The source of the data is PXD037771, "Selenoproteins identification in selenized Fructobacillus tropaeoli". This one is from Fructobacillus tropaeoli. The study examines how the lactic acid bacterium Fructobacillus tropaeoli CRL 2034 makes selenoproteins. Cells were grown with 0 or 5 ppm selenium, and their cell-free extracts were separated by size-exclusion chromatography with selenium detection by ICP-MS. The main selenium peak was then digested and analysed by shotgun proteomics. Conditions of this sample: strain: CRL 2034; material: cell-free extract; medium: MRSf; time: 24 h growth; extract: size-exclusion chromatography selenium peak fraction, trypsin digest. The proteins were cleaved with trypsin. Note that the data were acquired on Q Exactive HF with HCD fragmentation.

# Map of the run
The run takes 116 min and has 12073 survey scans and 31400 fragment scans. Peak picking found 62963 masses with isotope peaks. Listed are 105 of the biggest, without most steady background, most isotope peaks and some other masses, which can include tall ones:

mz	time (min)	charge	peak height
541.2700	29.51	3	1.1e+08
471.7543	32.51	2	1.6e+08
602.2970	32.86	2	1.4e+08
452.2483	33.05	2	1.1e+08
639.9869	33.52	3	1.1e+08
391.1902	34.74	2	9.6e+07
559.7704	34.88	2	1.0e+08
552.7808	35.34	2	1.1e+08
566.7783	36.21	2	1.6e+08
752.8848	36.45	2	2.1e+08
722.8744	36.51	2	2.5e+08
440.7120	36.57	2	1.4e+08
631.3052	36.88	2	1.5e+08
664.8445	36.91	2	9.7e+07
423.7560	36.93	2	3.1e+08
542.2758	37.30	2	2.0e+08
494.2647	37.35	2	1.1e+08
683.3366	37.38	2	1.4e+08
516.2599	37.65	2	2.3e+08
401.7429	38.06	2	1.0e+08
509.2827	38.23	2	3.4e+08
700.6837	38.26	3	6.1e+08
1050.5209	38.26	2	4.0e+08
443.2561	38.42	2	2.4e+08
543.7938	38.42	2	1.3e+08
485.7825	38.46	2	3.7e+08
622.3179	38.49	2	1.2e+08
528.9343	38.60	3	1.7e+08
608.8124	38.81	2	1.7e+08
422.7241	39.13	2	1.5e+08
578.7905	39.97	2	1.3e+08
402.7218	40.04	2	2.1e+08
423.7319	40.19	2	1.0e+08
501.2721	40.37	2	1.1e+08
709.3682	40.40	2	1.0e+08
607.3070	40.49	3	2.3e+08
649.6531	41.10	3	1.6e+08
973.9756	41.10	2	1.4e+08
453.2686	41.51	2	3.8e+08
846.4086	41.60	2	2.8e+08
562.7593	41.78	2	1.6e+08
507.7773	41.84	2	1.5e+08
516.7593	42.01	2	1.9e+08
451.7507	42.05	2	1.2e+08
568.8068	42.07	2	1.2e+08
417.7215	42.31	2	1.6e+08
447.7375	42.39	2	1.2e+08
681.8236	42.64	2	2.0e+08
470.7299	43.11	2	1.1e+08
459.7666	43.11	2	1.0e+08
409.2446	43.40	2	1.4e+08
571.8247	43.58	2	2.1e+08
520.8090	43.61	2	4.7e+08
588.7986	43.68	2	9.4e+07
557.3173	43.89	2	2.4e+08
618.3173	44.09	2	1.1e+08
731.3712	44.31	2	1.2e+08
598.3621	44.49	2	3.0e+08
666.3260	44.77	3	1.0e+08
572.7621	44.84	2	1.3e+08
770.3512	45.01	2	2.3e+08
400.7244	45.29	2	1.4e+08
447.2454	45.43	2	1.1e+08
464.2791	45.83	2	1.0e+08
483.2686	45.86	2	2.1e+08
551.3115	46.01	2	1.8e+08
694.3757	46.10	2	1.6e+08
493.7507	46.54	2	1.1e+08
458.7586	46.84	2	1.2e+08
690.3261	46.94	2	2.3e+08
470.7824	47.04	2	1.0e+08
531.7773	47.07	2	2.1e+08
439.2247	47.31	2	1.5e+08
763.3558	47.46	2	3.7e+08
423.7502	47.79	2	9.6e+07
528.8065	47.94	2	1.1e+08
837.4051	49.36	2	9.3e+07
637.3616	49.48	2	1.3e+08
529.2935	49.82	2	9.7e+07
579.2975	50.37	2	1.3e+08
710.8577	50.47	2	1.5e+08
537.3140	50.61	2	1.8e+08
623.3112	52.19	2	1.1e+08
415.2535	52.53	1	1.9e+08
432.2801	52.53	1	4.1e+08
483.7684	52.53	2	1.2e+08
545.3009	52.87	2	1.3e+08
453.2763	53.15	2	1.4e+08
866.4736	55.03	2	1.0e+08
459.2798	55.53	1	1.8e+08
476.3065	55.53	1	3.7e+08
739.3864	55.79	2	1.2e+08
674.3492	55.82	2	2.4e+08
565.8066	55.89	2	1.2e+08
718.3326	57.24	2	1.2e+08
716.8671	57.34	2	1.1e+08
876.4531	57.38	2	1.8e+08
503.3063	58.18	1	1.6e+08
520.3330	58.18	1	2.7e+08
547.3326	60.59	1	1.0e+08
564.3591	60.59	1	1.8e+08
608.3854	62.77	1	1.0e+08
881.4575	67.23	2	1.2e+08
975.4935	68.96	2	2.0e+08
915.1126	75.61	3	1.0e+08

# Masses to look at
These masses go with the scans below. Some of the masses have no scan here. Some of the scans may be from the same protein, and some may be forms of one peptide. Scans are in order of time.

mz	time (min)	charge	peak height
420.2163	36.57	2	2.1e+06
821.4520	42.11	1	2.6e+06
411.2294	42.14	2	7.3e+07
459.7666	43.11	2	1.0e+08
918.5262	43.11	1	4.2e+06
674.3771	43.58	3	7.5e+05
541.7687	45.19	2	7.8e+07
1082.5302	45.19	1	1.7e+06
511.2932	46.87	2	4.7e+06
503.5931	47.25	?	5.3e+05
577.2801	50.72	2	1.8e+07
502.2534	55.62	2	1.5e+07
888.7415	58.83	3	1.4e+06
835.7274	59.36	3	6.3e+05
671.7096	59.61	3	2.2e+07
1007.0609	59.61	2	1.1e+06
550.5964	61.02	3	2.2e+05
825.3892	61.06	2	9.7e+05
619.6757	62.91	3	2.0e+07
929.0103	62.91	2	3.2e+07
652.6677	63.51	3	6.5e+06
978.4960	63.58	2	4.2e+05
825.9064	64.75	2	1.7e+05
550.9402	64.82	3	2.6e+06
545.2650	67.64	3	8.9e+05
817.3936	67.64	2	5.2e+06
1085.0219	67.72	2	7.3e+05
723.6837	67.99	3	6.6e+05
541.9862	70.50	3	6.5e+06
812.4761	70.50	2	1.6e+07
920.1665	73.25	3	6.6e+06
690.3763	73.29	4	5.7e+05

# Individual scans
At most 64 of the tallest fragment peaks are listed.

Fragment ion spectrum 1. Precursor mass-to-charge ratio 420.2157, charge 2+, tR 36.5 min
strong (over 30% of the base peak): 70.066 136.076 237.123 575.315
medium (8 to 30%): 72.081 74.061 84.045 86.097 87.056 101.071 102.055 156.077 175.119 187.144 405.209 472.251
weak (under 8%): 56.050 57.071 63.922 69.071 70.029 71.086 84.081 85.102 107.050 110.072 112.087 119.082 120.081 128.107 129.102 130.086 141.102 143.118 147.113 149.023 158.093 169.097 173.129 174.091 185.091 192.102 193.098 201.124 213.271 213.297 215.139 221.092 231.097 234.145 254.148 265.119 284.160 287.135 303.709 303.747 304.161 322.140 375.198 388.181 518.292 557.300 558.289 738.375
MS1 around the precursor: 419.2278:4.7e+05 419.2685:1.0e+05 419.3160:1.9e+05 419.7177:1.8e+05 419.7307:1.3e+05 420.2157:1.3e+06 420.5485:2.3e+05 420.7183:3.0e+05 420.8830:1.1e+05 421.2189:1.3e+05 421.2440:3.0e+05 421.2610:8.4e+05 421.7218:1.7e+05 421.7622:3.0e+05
Assignment: TYGLTER
Confidence: high
Fragment assignments: y1 (175.119); y2 (304.161); y3 (405.209); y4 (518.292); y5 (575.315); y6 (738.375); b2 (265.119); b3 (322.140); y1-NH3 (158.093); y2-NH3 (287.135); y3-NH3 (388.181); y5-H2O (557.300); y5-NH3 (558.289); a1 (74.061); a2 (237.123); int LT-CO (187.144); int YG-CO (193.098); int LT (215.139); int YG (221.092); int TE (231.097); imm. E-H2O (84.045); imm. L/I (86.097); imm. E (102.055); imm. R-NH3 (112.087); imm. Y (136.076)

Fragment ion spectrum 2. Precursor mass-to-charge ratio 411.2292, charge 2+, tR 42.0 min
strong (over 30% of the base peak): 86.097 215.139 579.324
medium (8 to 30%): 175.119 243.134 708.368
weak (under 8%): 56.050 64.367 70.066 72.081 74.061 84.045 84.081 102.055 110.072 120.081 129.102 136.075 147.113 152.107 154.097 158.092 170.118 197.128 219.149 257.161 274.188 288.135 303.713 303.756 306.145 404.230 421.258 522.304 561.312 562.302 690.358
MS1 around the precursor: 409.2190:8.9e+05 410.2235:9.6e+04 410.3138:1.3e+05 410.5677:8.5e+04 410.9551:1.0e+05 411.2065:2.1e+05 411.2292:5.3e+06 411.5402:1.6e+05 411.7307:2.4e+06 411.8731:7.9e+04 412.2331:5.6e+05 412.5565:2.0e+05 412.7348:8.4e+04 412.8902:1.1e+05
Assignment: LEGTFVR
Confidence: high
Fragment assignments: y1 (175.119); y2 (274.188); y3 (421.258); y4 (522.304); y5 (579.324); y6 (708.368); b2 (243.134); y1-NH3 (158.092); y2-NH3 (257.161); y3-NH3 (404.230); y5-H2O (561.312); y5-NH3 (562.302); y6-H2O (690.358); a2 (215.139); int GTF-H2O (288.135); int GTF (306.145); imm. V (72.081); imm. T (74.061); imm. E-H2O (84.045); imm. L/I (86.097); imm. E (102.055); imm. F (120.081)

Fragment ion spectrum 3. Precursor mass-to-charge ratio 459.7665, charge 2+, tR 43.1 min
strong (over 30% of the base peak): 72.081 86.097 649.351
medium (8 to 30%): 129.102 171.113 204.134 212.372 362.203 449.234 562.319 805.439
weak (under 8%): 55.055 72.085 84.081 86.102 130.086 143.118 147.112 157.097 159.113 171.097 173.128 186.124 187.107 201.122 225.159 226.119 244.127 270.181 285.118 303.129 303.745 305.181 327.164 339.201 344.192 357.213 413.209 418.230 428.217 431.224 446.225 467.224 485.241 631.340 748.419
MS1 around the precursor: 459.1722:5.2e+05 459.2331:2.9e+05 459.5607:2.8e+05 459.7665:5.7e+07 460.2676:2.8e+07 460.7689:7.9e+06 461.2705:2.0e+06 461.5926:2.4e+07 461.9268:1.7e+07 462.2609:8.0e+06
Assignment: LGVSLSGTGK
Confidence: high
Fragment assignments: y1 (147.112); y2 (204.134); y3 (305.181); y4 (362.203); y5 (449.234); y6 (562.319); y7 (649.351); y8 (748.419); y9 (805.439); b2 (171.113); b3 (270.181); b4 (357.213); y1-H2O (129.102); y1-NH3 (130.086); y2-H2O (186.124); y2-NH3 (187.107); y4-H2O (344.192); y5-H2O (431.224); y7-H2O (631.340); b4-H2O (339.201); a2 (143.118); int GV (157.097); int SL-CO (173.128); int SL (201.122); int GVS-H2O (226.119); int GVS (244.127); int SGTG (303.129); imm. V (72.081); imm. K-NH3 (84.081); imm. L/I (86.097)

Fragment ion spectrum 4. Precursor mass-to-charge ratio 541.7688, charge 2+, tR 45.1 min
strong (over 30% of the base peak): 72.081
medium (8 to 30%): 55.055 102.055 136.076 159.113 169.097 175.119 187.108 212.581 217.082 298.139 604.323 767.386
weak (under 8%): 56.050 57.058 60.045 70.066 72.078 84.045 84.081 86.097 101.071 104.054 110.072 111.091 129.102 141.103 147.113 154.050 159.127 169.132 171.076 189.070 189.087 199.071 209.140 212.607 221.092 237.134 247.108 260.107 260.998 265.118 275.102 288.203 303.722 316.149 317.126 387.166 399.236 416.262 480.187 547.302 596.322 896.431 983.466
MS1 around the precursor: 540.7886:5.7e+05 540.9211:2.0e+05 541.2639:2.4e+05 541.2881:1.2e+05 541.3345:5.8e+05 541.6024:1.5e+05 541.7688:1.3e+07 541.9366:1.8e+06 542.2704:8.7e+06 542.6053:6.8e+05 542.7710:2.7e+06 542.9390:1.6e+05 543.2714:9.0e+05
Assignment: VSEYGMQLR
Confidence: high
Fragment assignments: y1 (175.119); y2 (288.203); y3 (416.262); y4 (547.302); y5 (604.323); y6 (767.386); y7 (896.431); y8 (983.466); b2 (187.108); b3 (316.149); y3-NH3 (399.236); b2-H2O (169.097); b3-H2O (298.139); a2 (159.113); int GM (189.070); int SE-CO (189.087); int SE-H2O (199.071); int SE (217.082); int YG (221.092); int MQ (260.107); int GMQ (317.126); int YGMQ (480.187); imm. S (60.045); imm. V (72.081); imm. E-H2O (84.045); imm. L/I (86.097); imm. Q (101.071); imm. E (102.055); imm. M (104.054); imm. Y (136.076)

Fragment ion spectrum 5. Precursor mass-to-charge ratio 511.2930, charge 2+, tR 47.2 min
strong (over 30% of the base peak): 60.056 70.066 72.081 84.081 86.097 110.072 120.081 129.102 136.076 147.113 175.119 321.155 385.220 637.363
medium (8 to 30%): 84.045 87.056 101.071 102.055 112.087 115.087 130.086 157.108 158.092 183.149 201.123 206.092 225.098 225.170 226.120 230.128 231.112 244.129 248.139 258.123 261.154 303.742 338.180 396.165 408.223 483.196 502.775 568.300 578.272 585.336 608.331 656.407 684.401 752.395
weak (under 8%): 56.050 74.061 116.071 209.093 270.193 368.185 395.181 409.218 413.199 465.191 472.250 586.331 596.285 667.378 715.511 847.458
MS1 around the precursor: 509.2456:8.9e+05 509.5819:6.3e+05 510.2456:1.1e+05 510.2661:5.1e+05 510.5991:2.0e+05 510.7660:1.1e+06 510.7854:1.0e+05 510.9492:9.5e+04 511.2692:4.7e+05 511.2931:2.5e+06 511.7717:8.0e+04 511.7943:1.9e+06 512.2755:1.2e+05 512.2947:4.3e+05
Assignment: RLDSLVYR
Confidence: high
Fragment assignments: y1 (175.119); y2 (338.180); y5 (637.363); y6 (752.395); b2 (270.193); b3 (385.220); b4 (472.250); b5 (585.336); b6 (684.401); b7 (847.458); y1-H2O (157.108); y1-NH3 (158.092); y2-NH3 (321.155); y6-NH3 2+ (368.185); b5-NH3 (568.300); b6-NH3 (667.378); a6 (656.407); parent-NH3 2+ (502.775); imm. V (72.081); imm. L/I (86.097); imm. R-NH3 (112.087); imm. Y (136.076)

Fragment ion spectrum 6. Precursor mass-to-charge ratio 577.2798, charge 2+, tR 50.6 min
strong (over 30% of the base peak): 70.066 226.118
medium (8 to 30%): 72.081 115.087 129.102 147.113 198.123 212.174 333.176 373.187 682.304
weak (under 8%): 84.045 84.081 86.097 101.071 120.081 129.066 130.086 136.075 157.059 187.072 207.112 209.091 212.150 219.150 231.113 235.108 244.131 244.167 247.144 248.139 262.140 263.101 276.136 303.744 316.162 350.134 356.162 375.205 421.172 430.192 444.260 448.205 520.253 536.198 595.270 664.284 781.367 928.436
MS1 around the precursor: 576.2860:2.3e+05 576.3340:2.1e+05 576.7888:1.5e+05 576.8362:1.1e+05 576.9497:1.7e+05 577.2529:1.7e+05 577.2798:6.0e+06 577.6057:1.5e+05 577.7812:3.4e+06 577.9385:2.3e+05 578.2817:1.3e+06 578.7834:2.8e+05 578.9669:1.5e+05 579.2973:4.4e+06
Assignment: PQFVSFDADK
Confidence: high
Fragment assignments: y1 (147.113); y2 (262.140); y3 (333.176); y4 (448.205); y5 (595.270); y6 (682.304); y7 (781.367); y8 (928.436); b2 (226.118); b3 (373.187); y1-H2O (129.102); y1-NH3 (130.086); y2-H2O (244.131); y4-H2O (430.192); b2-NH3 (209.091); b3-NH3 (356.162); a2 (198.123); int DA (187.072); int SF-CO (207.112); int FV-CO (219.150); int SF (235.108); int FV (247.144); int QF-CO (248.139); int FD (263.101); int QF (276.136); int SFD (350.134); int QFV (375.205); int SFDA (421.172); imm. P (70.066); imm. V (72.081); imm. Q-NH3 (84.045); imm. K-NH3 (84.081); imm. Q (101.071); imm. F (120.081)

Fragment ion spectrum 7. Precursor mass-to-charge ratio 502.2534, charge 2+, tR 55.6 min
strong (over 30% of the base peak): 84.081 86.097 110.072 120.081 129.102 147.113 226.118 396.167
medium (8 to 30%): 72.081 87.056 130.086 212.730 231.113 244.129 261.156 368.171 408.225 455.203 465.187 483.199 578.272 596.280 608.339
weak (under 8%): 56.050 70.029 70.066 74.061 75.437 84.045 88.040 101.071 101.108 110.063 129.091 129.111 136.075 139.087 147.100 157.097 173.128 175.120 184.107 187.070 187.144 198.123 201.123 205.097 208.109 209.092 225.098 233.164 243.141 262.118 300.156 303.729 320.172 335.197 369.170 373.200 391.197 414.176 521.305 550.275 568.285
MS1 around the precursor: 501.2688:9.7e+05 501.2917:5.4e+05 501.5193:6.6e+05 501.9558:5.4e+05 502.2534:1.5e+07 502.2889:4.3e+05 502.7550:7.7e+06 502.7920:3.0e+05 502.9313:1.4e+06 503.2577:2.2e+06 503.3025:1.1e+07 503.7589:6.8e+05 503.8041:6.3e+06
Assignment: [Gln->pyro-Glu]-QFHSLFNK
Confidence: high
Fragment assignments: y1 (147.113); y2 (261.156); y3 (408.225); y4 (521.305); y5 (608.339); y6 2+ (373.200); b3 (396.167); b4 (483.199); b5 (596.280); y1-H2O (129.102); y1-NH3 (130.086); y2-NH3 (244.129); y3-NH3 (391.197); b4-H2O (465.187); b5-H2O (578.272); a1 (84.045); a2 (231.113); a3 (368.171); a4 (455.203); a5 (568.285); int SL-CO (173.128); int SL (201.123); int HS (225.098); int FN (262.118); imm. K-NH3 (84.081); imm. L/I (86.097); imm. N (87.056); imm. Q (101.071); imm. K (101.108); imm. H (110.072); imm. F (120.081)

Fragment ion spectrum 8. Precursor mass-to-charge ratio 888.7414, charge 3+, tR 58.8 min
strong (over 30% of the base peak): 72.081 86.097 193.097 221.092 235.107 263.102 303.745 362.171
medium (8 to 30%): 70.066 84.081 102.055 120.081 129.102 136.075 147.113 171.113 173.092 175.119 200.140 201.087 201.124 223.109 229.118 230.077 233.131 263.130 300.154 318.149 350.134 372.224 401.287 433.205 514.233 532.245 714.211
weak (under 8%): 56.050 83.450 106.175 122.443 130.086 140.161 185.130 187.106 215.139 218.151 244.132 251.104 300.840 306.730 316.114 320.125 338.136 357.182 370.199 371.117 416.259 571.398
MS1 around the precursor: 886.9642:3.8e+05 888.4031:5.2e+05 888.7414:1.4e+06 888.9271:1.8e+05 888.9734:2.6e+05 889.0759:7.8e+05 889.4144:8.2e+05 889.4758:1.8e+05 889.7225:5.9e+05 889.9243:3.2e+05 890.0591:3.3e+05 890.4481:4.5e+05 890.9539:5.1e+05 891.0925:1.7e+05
Assignment: no peptide assigned

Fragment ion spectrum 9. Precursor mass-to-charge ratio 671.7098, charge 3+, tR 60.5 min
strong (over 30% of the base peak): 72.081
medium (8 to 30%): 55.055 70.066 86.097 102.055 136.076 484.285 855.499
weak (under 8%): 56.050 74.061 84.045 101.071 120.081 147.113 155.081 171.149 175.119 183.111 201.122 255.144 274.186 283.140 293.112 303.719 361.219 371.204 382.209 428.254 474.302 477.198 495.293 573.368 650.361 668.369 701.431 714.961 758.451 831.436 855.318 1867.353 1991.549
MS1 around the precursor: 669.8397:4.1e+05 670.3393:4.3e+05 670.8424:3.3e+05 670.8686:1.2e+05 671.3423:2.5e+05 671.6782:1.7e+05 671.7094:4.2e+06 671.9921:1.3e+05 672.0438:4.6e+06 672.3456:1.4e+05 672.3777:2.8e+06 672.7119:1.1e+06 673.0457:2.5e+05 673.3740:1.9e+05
Assignment: RVDIPSYEVVPGQVISVR
Confidence: high
Fragment assignments: y1 (175.119); y2 (274.186); y3 (361.219); y4 (474.302); y5 (573.368); y6 (701.431); y7 (758.451); y8 (855.499); y8 2+ (428.254); b3 (371.204); b4 (484.285); b6 (668.369); b7 (831.436); b2-NH3 2+ (120.081); b6-H2O (650.361); int PG (155.081); int IS-H2O (183.111); int IS (201.122); int PGQ (283.140); int YE (293.112); int VPGQ (382.209); int PSYE (477.198); int PGQVI (495.293); imm. P (70.066); imm. V (72.081); imm. E-H2O (84.045); imm. L/I (86.097); imm. Q (101.071); imm. E (102.055); imm. Y (136.076)

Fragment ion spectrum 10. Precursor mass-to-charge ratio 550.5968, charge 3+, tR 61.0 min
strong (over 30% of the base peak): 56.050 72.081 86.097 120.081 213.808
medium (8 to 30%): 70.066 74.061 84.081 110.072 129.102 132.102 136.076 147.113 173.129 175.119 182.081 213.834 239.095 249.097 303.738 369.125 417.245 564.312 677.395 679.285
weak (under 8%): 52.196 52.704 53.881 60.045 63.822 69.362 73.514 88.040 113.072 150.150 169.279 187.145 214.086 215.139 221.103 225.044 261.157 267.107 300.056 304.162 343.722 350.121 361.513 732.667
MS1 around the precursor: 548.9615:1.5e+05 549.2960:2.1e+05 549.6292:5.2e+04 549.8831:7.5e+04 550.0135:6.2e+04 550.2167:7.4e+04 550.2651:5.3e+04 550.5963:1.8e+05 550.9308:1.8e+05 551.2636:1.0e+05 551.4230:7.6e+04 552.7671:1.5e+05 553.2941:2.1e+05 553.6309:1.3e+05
Assignment: [Gln->pyro-Glu]-QGTHGTNFM[Oxidation]IFLER
Confidence: fairly high
Fragment assignments: y1 (175.119); y2 (304.162); y3 (417.245); y4 (564.312); y5 (677.395); b7 (679.285); imm. T (74.061); imm. L/I (86.097); imm. H (110.072); imm. F (120.081)

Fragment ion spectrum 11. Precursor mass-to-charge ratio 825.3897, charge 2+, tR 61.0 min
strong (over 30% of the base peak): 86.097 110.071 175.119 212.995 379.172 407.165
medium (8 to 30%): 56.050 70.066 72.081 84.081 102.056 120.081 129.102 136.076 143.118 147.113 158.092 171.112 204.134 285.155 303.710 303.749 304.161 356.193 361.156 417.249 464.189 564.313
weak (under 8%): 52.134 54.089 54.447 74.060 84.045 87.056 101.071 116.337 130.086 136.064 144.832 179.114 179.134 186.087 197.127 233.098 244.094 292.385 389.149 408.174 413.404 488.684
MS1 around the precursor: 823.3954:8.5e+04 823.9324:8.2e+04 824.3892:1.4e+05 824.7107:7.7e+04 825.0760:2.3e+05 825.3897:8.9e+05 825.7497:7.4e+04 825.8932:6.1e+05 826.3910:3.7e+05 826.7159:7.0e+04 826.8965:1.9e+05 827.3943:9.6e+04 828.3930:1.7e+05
The same neutral mass as scan 10, in a different charge state and at about the same time. The peaks in common include scan 10's y1, y2, y3 and y4.
Assignment: [Gln->pyro-Glu]-QGTHGTNFM[Oxidation]IFLER
Confidence: fairly high
Fragment assignments: y1 (175.119); y2 (304.161); y3 (417.249); y4 (564.313); b4 (407.165); b5 (464.189); y1-NH3 (158.092); a1 (84.045); a4 (379.172); imm. T (74.060); imm. L/I (86.097); imm. N (87.056); imm. Q (101.071); imm. E (102.056); imm. H (110.071); imm. F (120.081)

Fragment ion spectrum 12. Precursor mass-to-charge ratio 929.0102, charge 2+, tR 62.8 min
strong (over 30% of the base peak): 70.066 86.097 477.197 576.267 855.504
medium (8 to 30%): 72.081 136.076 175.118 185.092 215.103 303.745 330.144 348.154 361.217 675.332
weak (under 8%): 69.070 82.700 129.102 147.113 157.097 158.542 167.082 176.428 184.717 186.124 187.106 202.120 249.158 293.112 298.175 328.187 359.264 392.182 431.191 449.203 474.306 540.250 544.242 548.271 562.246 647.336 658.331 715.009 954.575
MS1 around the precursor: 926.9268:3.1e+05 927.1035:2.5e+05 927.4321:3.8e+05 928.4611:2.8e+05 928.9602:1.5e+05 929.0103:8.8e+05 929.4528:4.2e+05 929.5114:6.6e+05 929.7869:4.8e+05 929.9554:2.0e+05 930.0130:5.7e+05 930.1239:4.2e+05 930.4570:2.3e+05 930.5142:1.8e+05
Compared with scan 9, this peptide measures about 156.10 Da lighter. The peaks in common include scan 9's y1, y3, y4 and y8. Shifted by that mass: that scan's b3 to 215.103 (b2 here), b4 to 328.187 (b3 here), b7 to 675.332 (b6 here).
Assignment: VDIPSYEVVPGQVISVR
Confidence: high
Fragment assignments: y1 (175.118); y3 (361.217); y4 (474.306); y8 (855.504); y9 (954.575); b2 (215.103); b3 (328.187); b6 (675.332); a2 (187.106); a6 (647.336); int PS-CO (157.097); int PS-H2O (167.082); int PS (185.092); int YE (293.112); int IPS (298.175); int PSY-H2O (330.144); int PSY (348.154); int YEV (392.182); int PSYE (477.197); int PSYEV (576.267); imm. P (70.066); imm. V (72.081); imm. L/I (86.097); imm. Y (136.076)

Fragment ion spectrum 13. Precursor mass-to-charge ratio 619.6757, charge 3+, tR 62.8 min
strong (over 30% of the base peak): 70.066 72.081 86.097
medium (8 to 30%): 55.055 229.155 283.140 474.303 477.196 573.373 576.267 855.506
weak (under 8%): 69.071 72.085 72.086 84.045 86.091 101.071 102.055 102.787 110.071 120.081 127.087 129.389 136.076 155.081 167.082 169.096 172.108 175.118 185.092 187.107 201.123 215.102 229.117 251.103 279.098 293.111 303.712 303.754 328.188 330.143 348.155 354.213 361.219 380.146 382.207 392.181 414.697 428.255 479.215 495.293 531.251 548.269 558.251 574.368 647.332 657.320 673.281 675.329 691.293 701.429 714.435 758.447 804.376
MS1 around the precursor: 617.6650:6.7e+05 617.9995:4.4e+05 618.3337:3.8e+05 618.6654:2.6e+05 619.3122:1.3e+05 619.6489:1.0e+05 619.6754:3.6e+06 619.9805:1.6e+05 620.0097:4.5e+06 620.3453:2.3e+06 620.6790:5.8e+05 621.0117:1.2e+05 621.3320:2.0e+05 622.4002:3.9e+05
Same neutral mass as scan 12, at another charge and at about the same time. Recurring here: that scan's b2, b3, b6, y1, y3, y4 and y8.
Assignment: VDIPSYEVVPGQVISVR
Confidence: high
Fragment assignments: y1 (175.118); y3 (361.219); y4 (474.303); y5 (573.373); y6 (701.429); y7 (758.447); y8 (855.506); y8 2+ (428.255); b2 (215.102); b3 (328.188); b6 (675.329); b7 (804.376); y3-H2O 2+ (172.108); b6-H2O (657.320); a2 (187.107); int PG-CO (127.087); int PG (155.081); int PS-H2O (167.082); int PS (185.092); int IS (201.123); int DI (229.117); int SY (251.103); int PGQ (283.140); int YE (293.111); int PSY-H2O (330.143); int PSY (348.155); int SYE (380.146); int VPGQ (382.207); int YEV (392.181); int PSYE (477.196); int SYEV (479.215); int PGQVI (495.293); int PSYEV (576.267); imm. P (70.066); imm. V (72.081); imm. E-H2O (84.045); imm. L/I (86.097); imm. Q (101.071); imm. E (102.055); imm. Y (136.076)

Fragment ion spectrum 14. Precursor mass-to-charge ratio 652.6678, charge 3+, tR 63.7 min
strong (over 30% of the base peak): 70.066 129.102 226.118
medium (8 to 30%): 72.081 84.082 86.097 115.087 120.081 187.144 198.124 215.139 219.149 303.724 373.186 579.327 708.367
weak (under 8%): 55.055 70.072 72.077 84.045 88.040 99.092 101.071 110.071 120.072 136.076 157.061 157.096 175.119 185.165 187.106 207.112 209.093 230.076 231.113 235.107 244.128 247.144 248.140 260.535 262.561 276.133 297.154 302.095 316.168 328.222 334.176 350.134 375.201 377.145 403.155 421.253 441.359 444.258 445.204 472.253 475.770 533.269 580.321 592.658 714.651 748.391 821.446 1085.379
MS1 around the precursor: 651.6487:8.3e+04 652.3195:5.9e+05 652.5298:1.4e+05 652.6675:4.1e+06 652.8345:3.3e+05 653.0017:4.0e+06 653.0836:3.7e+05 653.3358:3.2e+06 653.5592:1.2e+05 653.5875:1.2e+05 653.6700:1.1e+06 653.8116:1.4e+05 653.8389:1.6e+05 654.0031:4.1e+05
Relative to scan 2, this peptide measures about 1134.54 Da heavier. The peaks in common include scan 2's y1, y3, y5 and y6.
Assignment: PQFVSFDADKLEGTFVR
Confidence: high
Fragment assignments: y1 (175.119); y3 (421.253); y5 (579.327); y6 (708.367); y7 (821.446); b2 (226.118); b3 (373.186); b4 (472.253); b2-NH3 (209.093); a2 (198.124); a4 (444.258); int VS (187.106); int SF-CO (207.112); int FV-CO (219.149); int SF (235.107); int DK (244.128); int FV (247.144); int QF-CO (248.140); int QF (276.133); int DAD (302.095); int FVS (334.176); int SFD (350.134); int QFV (375.201); imm. P (70.066); imm. V (72.081); imm. E-H2O (84.045); imm. K-NH3 (84.082); imm. L/I (86.097); imm. D (88.040); imm. Q (101.071); imm. F (120.081)

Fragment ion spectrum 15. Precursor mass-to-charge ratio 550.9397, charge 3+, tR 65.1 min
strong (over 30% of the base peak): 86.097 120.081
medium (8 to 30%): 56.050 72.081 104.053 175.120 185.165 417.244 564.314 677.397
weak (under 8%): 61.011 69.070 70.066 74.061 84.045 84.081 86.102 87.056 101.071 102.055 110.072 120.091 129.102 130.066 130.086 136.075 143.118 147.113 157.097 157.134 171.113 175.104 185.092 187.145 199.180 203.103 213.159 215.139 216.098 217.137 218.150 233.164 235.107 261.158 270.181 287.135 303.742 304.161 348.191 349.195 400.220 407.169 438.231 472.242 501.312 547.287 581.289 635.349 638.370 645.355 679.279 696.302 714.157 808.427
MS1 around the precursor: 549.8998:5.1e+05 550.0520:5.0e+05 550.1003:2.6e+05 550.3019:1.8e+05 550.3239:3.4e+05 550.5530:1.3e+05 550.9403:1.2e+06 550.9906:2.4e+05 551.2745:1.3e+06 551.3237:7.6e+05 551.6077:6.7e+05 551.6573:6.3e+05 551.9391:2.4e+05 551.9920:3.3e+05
Relative to scan 10, the neutral mass is about 1.03 Da heavier. Recurring here: that scan's y1, y2, y3, y4 and y5.
Assignment: QGTHGTNFMIFLER
Confidence: high
Fragment assignments: y1 (175.120); y2 (304.161); y3 (417.244); y4 (564.314); y5 (677.397); y6 (808.427); b3 (287.135); b7 (696.302); y3-NH3 (400.220); y4-NH3 (547.287); b4-NH3 (407.169); b7-NH3 (679.279); a1 (101.071); int TN (216.098); int IF-CO (233.164); int IF (261.158); imm. T (74.061); imm. E-H2O (84.045); imm. L/I (86.097); imm. N (87.056); imm. E (102.055); imm. M (104.053); imm. H (110.072); imm. F (120.081)

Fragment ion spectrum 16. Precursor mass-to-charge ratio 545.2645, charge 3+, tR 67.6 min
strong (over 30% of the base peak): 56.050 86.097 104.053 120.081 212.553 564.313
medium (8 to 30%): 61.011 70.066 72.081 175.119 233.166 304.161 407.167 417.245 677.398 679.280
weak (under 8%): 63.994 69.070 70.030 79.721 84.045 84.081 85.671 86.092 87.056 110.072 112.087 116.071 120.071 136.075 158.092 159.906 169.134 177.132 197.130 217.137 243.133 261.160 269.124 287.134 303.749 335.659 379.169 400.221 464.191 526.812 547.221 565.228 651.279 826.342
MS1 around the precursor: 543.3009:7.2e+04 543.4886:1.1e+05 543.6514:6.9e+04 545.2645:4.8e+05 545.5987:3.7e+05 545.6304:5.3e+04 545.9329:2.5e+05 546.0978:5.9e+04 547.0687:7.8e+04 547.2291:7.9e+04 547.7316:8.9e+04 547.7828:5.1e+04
Compared with scan 11, the neutral mass is about 15.99 Da lighter. The peaks in common include that scan's b4, b5, y1, y2, y3 and y4.
Assignment: [Gln->pyro-Glu]-QGTHGTNFMIFLER
Confidence: high
Fragment assignments: y1 (175.119); y2 (304.161); y3 (417.245); y4 (564.313); y5 (677.398); b4 (407.167); b5 (464.191); b7 (679.280); b8 (826.342); y1-NH3 (158.092); y2-NH3 (287.134); y3-NH3 (400.221); b6-H2O (547.221); a1 (84.045); a4 (379.169); int IF-CO (233.166); int LE (243.133); int IF (261.160); imm. L/I (86.097); imm. N (87.056); imm. M (104.053); imm. H (110.072); imm. R-NH3 (112.087); imm. F (120.081)

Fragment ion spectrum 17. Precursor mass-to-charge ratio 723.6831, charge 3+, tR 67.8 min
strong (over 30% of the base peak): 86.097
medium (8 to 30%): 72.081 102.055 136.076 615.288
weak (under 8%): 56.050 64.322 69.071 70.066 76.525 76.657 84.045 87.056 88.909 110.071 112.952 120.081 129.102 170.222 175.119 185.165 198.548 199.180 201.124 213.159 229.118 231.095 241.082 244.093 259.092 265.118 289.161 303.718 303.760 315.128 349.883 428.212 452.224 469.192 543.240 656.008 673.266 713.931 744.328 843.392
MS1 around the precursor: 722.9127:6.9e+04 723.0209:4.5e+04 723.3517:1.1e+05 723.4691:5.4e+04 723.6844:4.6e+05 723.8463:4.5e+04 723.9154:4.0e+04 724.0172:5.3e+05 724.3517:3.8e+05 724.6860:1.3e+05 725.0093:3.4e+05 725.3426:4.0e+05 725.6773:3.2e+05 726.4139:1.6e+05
Assignment: EELDADINEALIVEYYNR
Confidence: fairly high
Fragment assignments: y1 (175.119); y2 (289.161); y3 (452.224); y4 (615.288); y5 (744.328); y6 (843.392); b2 (259.092); b6 (673.266); b2-H2O (241.082); b4-H2O (469.192); a1 (102.055); a2 (231.095); int IV-CO (185.165); int LD-CO (201.124); int IV (213.159); int LD (229.118); int NE (244.093); int NEA (315.128); int INEA (428.212); imm. V (72.081); imm. E-H2O (84.045); imm. L/I (86.097); imm. N (87.056); imm. Y (136.076)

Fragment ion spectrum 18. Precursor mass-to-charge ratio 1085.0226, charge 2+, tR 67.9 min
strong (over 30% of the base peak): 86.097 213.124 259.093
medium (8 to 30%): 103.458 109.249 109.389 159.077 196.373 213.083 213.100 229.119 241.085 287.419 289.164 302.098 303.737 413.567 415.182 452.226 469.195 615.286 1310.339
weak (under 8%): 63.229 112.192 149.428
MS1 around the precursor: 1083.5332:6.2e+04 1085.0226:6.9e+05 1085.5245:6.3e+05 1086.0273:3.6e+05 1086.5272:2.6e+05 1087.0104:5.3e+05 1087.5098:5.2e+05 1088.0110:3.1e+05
The same neutral mass as scan 17, at another charge and at about the same time. The peaks in common include scan 17's b2, y2, y3 and y4.
Assignment: EELDADINEALIVEYYNR
Confidence: low
Fragment assignments: y2 (289.164); y3 (452.226); y4 (615.286); b2 (259.093); b2-H2O (241.085); b4-H2O (469.195); int DAD (302.098); int LDAD (415.182); imm. L/I (86.097)

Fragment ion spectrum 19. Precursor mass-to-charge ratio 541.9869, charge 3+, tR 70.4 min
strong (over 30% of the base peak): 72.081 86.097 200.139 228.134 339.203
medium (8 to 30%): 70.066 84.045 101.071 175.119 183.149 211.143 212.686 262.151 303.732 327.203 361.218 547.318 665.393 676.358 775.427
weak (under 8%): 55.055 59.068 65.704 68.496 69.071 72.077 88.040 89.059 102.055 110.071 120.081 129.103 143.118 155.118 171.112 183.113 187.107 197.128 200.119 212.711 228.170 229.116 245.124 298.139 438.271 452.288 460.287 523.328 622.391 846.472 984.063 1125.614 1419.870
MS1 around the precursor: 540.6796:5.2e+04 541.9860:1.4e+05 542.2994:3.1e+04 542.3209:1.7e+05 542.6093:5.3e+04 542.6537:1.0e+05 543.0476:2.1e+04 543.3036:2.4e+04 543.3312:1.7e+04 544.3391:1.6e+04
Assignment: NIVPIQIAVESVVSR
Confidence: high
Fragment assignments: y1 (175.119); y2 (262.151); y3 (361.218); y4 (460.287); y5 (547.318); y6 (676.358); y7 (775.427); y8 (846.472); b2 (228.134); b3 (327.203); b6 (665.393); y2-NH3 (245.124); a2 (200.139); int AV-CO (143.118); int AV (171.112); int PI-CO (183.149); int SV (187.107); int VP (197.128); int PI (211.143); int VE (229.116); int PIQ (339.203); int VPIQ (438.271); int PIQI (452.288); int PIQIAV (622.391); imm. P (70.066); imm. V (72.081); imm. E-H2O (84.045); imm. L/I (86.097); imm. Q (101.071); imm. E (102.055)

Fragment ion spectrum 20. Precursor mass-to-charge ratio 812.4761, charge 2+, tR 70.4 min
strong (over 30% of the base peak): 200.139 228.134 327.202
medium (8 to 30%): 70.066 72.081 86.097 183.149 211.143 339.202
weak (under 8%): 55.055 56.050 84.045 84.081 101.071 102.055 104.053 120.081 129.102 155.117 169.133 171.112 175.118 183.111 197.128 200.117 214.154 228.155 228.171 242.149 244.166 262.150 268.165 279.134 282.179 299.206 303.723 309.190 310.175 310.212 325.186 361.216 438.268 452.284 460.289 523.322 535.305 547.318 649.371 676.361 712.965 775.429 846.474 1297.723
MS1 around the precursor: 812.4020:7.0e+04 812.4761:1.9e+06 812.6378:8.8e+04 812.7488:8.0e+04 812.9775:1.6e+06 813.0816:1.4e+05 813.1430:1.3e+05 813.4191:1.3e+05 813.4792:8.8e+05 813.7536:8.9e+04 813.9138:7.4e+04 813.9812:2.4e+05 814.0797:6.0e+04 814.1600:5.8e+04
The same neutral mass as scan 19, in a different charge state and at about the same time. Shared peaks include scan 19's b3, y1, y2, y3, y4, y5, y6 and y7.
Assignment: NIVPIQIAVESVVSR
Confidence: high
Fragment assignments: y1 (175.118); y2 (262.150); y3 (361.216); y4 (460.289); y5 (547.318); y6 (676.361); y7 (775.429); y12 2+ (649.371); b2 (228.134); b3 (327.202); y10-H2O 2+ (535.305); b3-H2O (309.190); b3-NH3 (310.175); a2 (200.139); a3 (299.206); int VP-CO (169.133); int AV (171.112); int PI-CO (183.149); int VP (197.128); int PI (211.143); int IQ-CO (214.154); int IQ (242.149); int IVP (310.212); int PIQ (339.202); int VPIQ (438.268); int PIQI (452.284); int PIQIA (523.322); imm. P (70.066); imm. V (72.081); imm. E-H2O (84.045); imm. L/I (86.097); imm. Q (101.071); imm. E (102.055)

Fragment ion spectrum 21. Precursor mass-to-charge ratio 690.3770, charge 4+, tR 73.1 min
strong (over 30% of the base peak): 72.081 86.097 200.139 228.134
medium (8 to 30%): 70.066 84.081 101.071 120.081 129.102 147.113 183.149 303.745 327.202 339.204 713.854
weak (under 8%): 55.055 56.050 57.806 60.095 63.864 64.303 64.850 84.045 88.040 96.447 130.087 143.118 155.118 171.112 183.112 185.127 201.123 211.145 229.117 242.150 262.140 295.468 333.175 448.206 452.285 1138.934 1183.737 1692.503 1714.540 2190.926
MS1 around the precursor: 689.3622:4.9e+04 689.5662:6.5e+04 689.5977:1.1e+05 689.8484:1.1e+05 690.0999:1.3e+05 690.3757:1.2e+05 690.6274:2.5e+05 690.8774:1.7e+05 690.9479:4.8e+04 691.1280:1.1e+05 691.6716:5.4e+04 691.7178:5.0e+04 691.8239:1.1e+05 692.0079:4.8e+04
Relative to scan 6, the neutral mass is about 1604.93 Da heavier. Recurring here: scan 6's y1, y2, y3 and y4.
Assignment: NIVPIQIAVESVVSRPQFVSFDADK
Confidence: fairly high
Fragment assignments: y1 (147.113); y2 (262.140); y3 (333.175); y4 (448.206); b2 (228.134); b3 (327.202); y1-H2O (129.102); y1-NH3 (130.087); a2 (200.139); int AV-CO (143.118); int AV (171.112); int PI-CO (183.149); int IA (185.127); int VE-CO (201.123); int PI (211.145); int VE (229.117); int IQ (242.150); int PIQ (339.204); int PIQI (452.285); imm. P (70.066); imm. V (72.081); imm. E-H2O (84.045); imm. K-NH3 (84.081); imm. L/I (86.097); imm. D (88.040); imm. Q (101.071); imm. F (120.081)

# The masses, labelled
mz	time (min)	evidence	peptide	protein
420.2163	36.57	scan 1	TYGLTER	rpsD
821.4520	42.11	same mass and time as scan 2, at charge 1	LEGTFVR	rpsD
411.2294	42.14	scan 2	LEGTFVR	rpsD
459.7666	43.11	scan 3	LGVSLSGTGK	rpsD
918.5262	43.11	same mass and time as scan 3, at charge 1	LGVSLSGTGK	rpsD
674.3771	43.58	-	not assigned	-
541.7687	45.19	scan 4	VSEYGMQLR	rpsD
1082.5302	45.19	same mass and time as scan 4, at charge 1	VSEYGMQLR	rpsD
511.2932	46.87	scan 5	RLDSLVYR	rpsD
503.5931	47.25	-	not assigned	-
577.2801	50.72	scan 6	PQFVSFDADK	rpsD
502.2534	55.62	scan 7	[Gln->pyro-Glu]-QFHSLFNK	rpsD
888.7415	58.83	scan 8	not assigned	-
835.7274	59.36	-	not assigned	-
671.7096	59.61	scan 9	RVDIPSYEVVPGQVISVR	rpsD
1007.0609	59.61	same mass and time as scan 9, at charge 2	RVDIPSYEVVPGQVISVR	rpsD
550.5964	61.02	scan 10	[Gln->pyro-Glu]-QGTHGTNFM[Oxidation]IFLER	rpsD
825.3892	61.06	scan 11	[Gln->pyro-Glu]-QGTHGTNFM[Oxidation]IFLER	rpsD
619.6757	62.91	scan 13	VDIPSYEVVPGQVISVR	rpsD
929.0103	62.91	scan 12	VDIPSYEVVPGQVISVR	rpsD
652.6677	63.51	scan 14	PQFVSFDADKLEGTFVR	rpsD
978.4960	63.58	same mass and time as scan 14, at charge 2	PQFVSFDADKLEGTFVR	rpsD
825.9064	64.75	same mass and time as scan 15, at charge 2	QGTHGTNFMIFLER	rpsD
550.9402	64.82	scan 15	QGTHGTNFMIFLER	rpsD
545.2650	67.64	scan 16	[Gln->pyro-Glu]-QGTHGTNFMIFLER	rpsD
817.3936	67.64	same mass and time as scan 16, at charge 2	[Gln->pyro-Glu]-QGTHGTNFMIFLER	rpsD
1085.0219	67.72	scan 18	EELDADINEALIVEYYNR (uncertain)	rpsD, if the peptide is right
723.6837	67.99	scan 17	EELDADINEALIVEYYNR	rpsD
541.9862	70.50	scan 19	NIVPIQIAVESVVSR	rpsD
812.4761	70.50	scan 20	NIVPIQIAVESVVSR	rpsD
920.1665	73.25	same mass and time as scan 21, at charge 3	NIVPIQIAVESVVSRPQFVSFDADK	rpsD
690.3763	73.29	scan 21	NIVPIQIAVESVVSRPQFVSFDADK	rpsD

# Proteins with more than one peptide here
- Scans 1, 2, 3, 4, 5, 6, 7, 9, 10, 11, 12, 13, 14, 15, 16, 17, 19, 20 and 21: 14 peptides of Small ribosomal subunit protein uS4 (rpsD, A0A3F3HEL2). These scans cover residues 15-24, 44-52, 60-74, 80-101, 126-143, 148-179 and 184-201 of its 203 residues. Scan 18 may belong here too.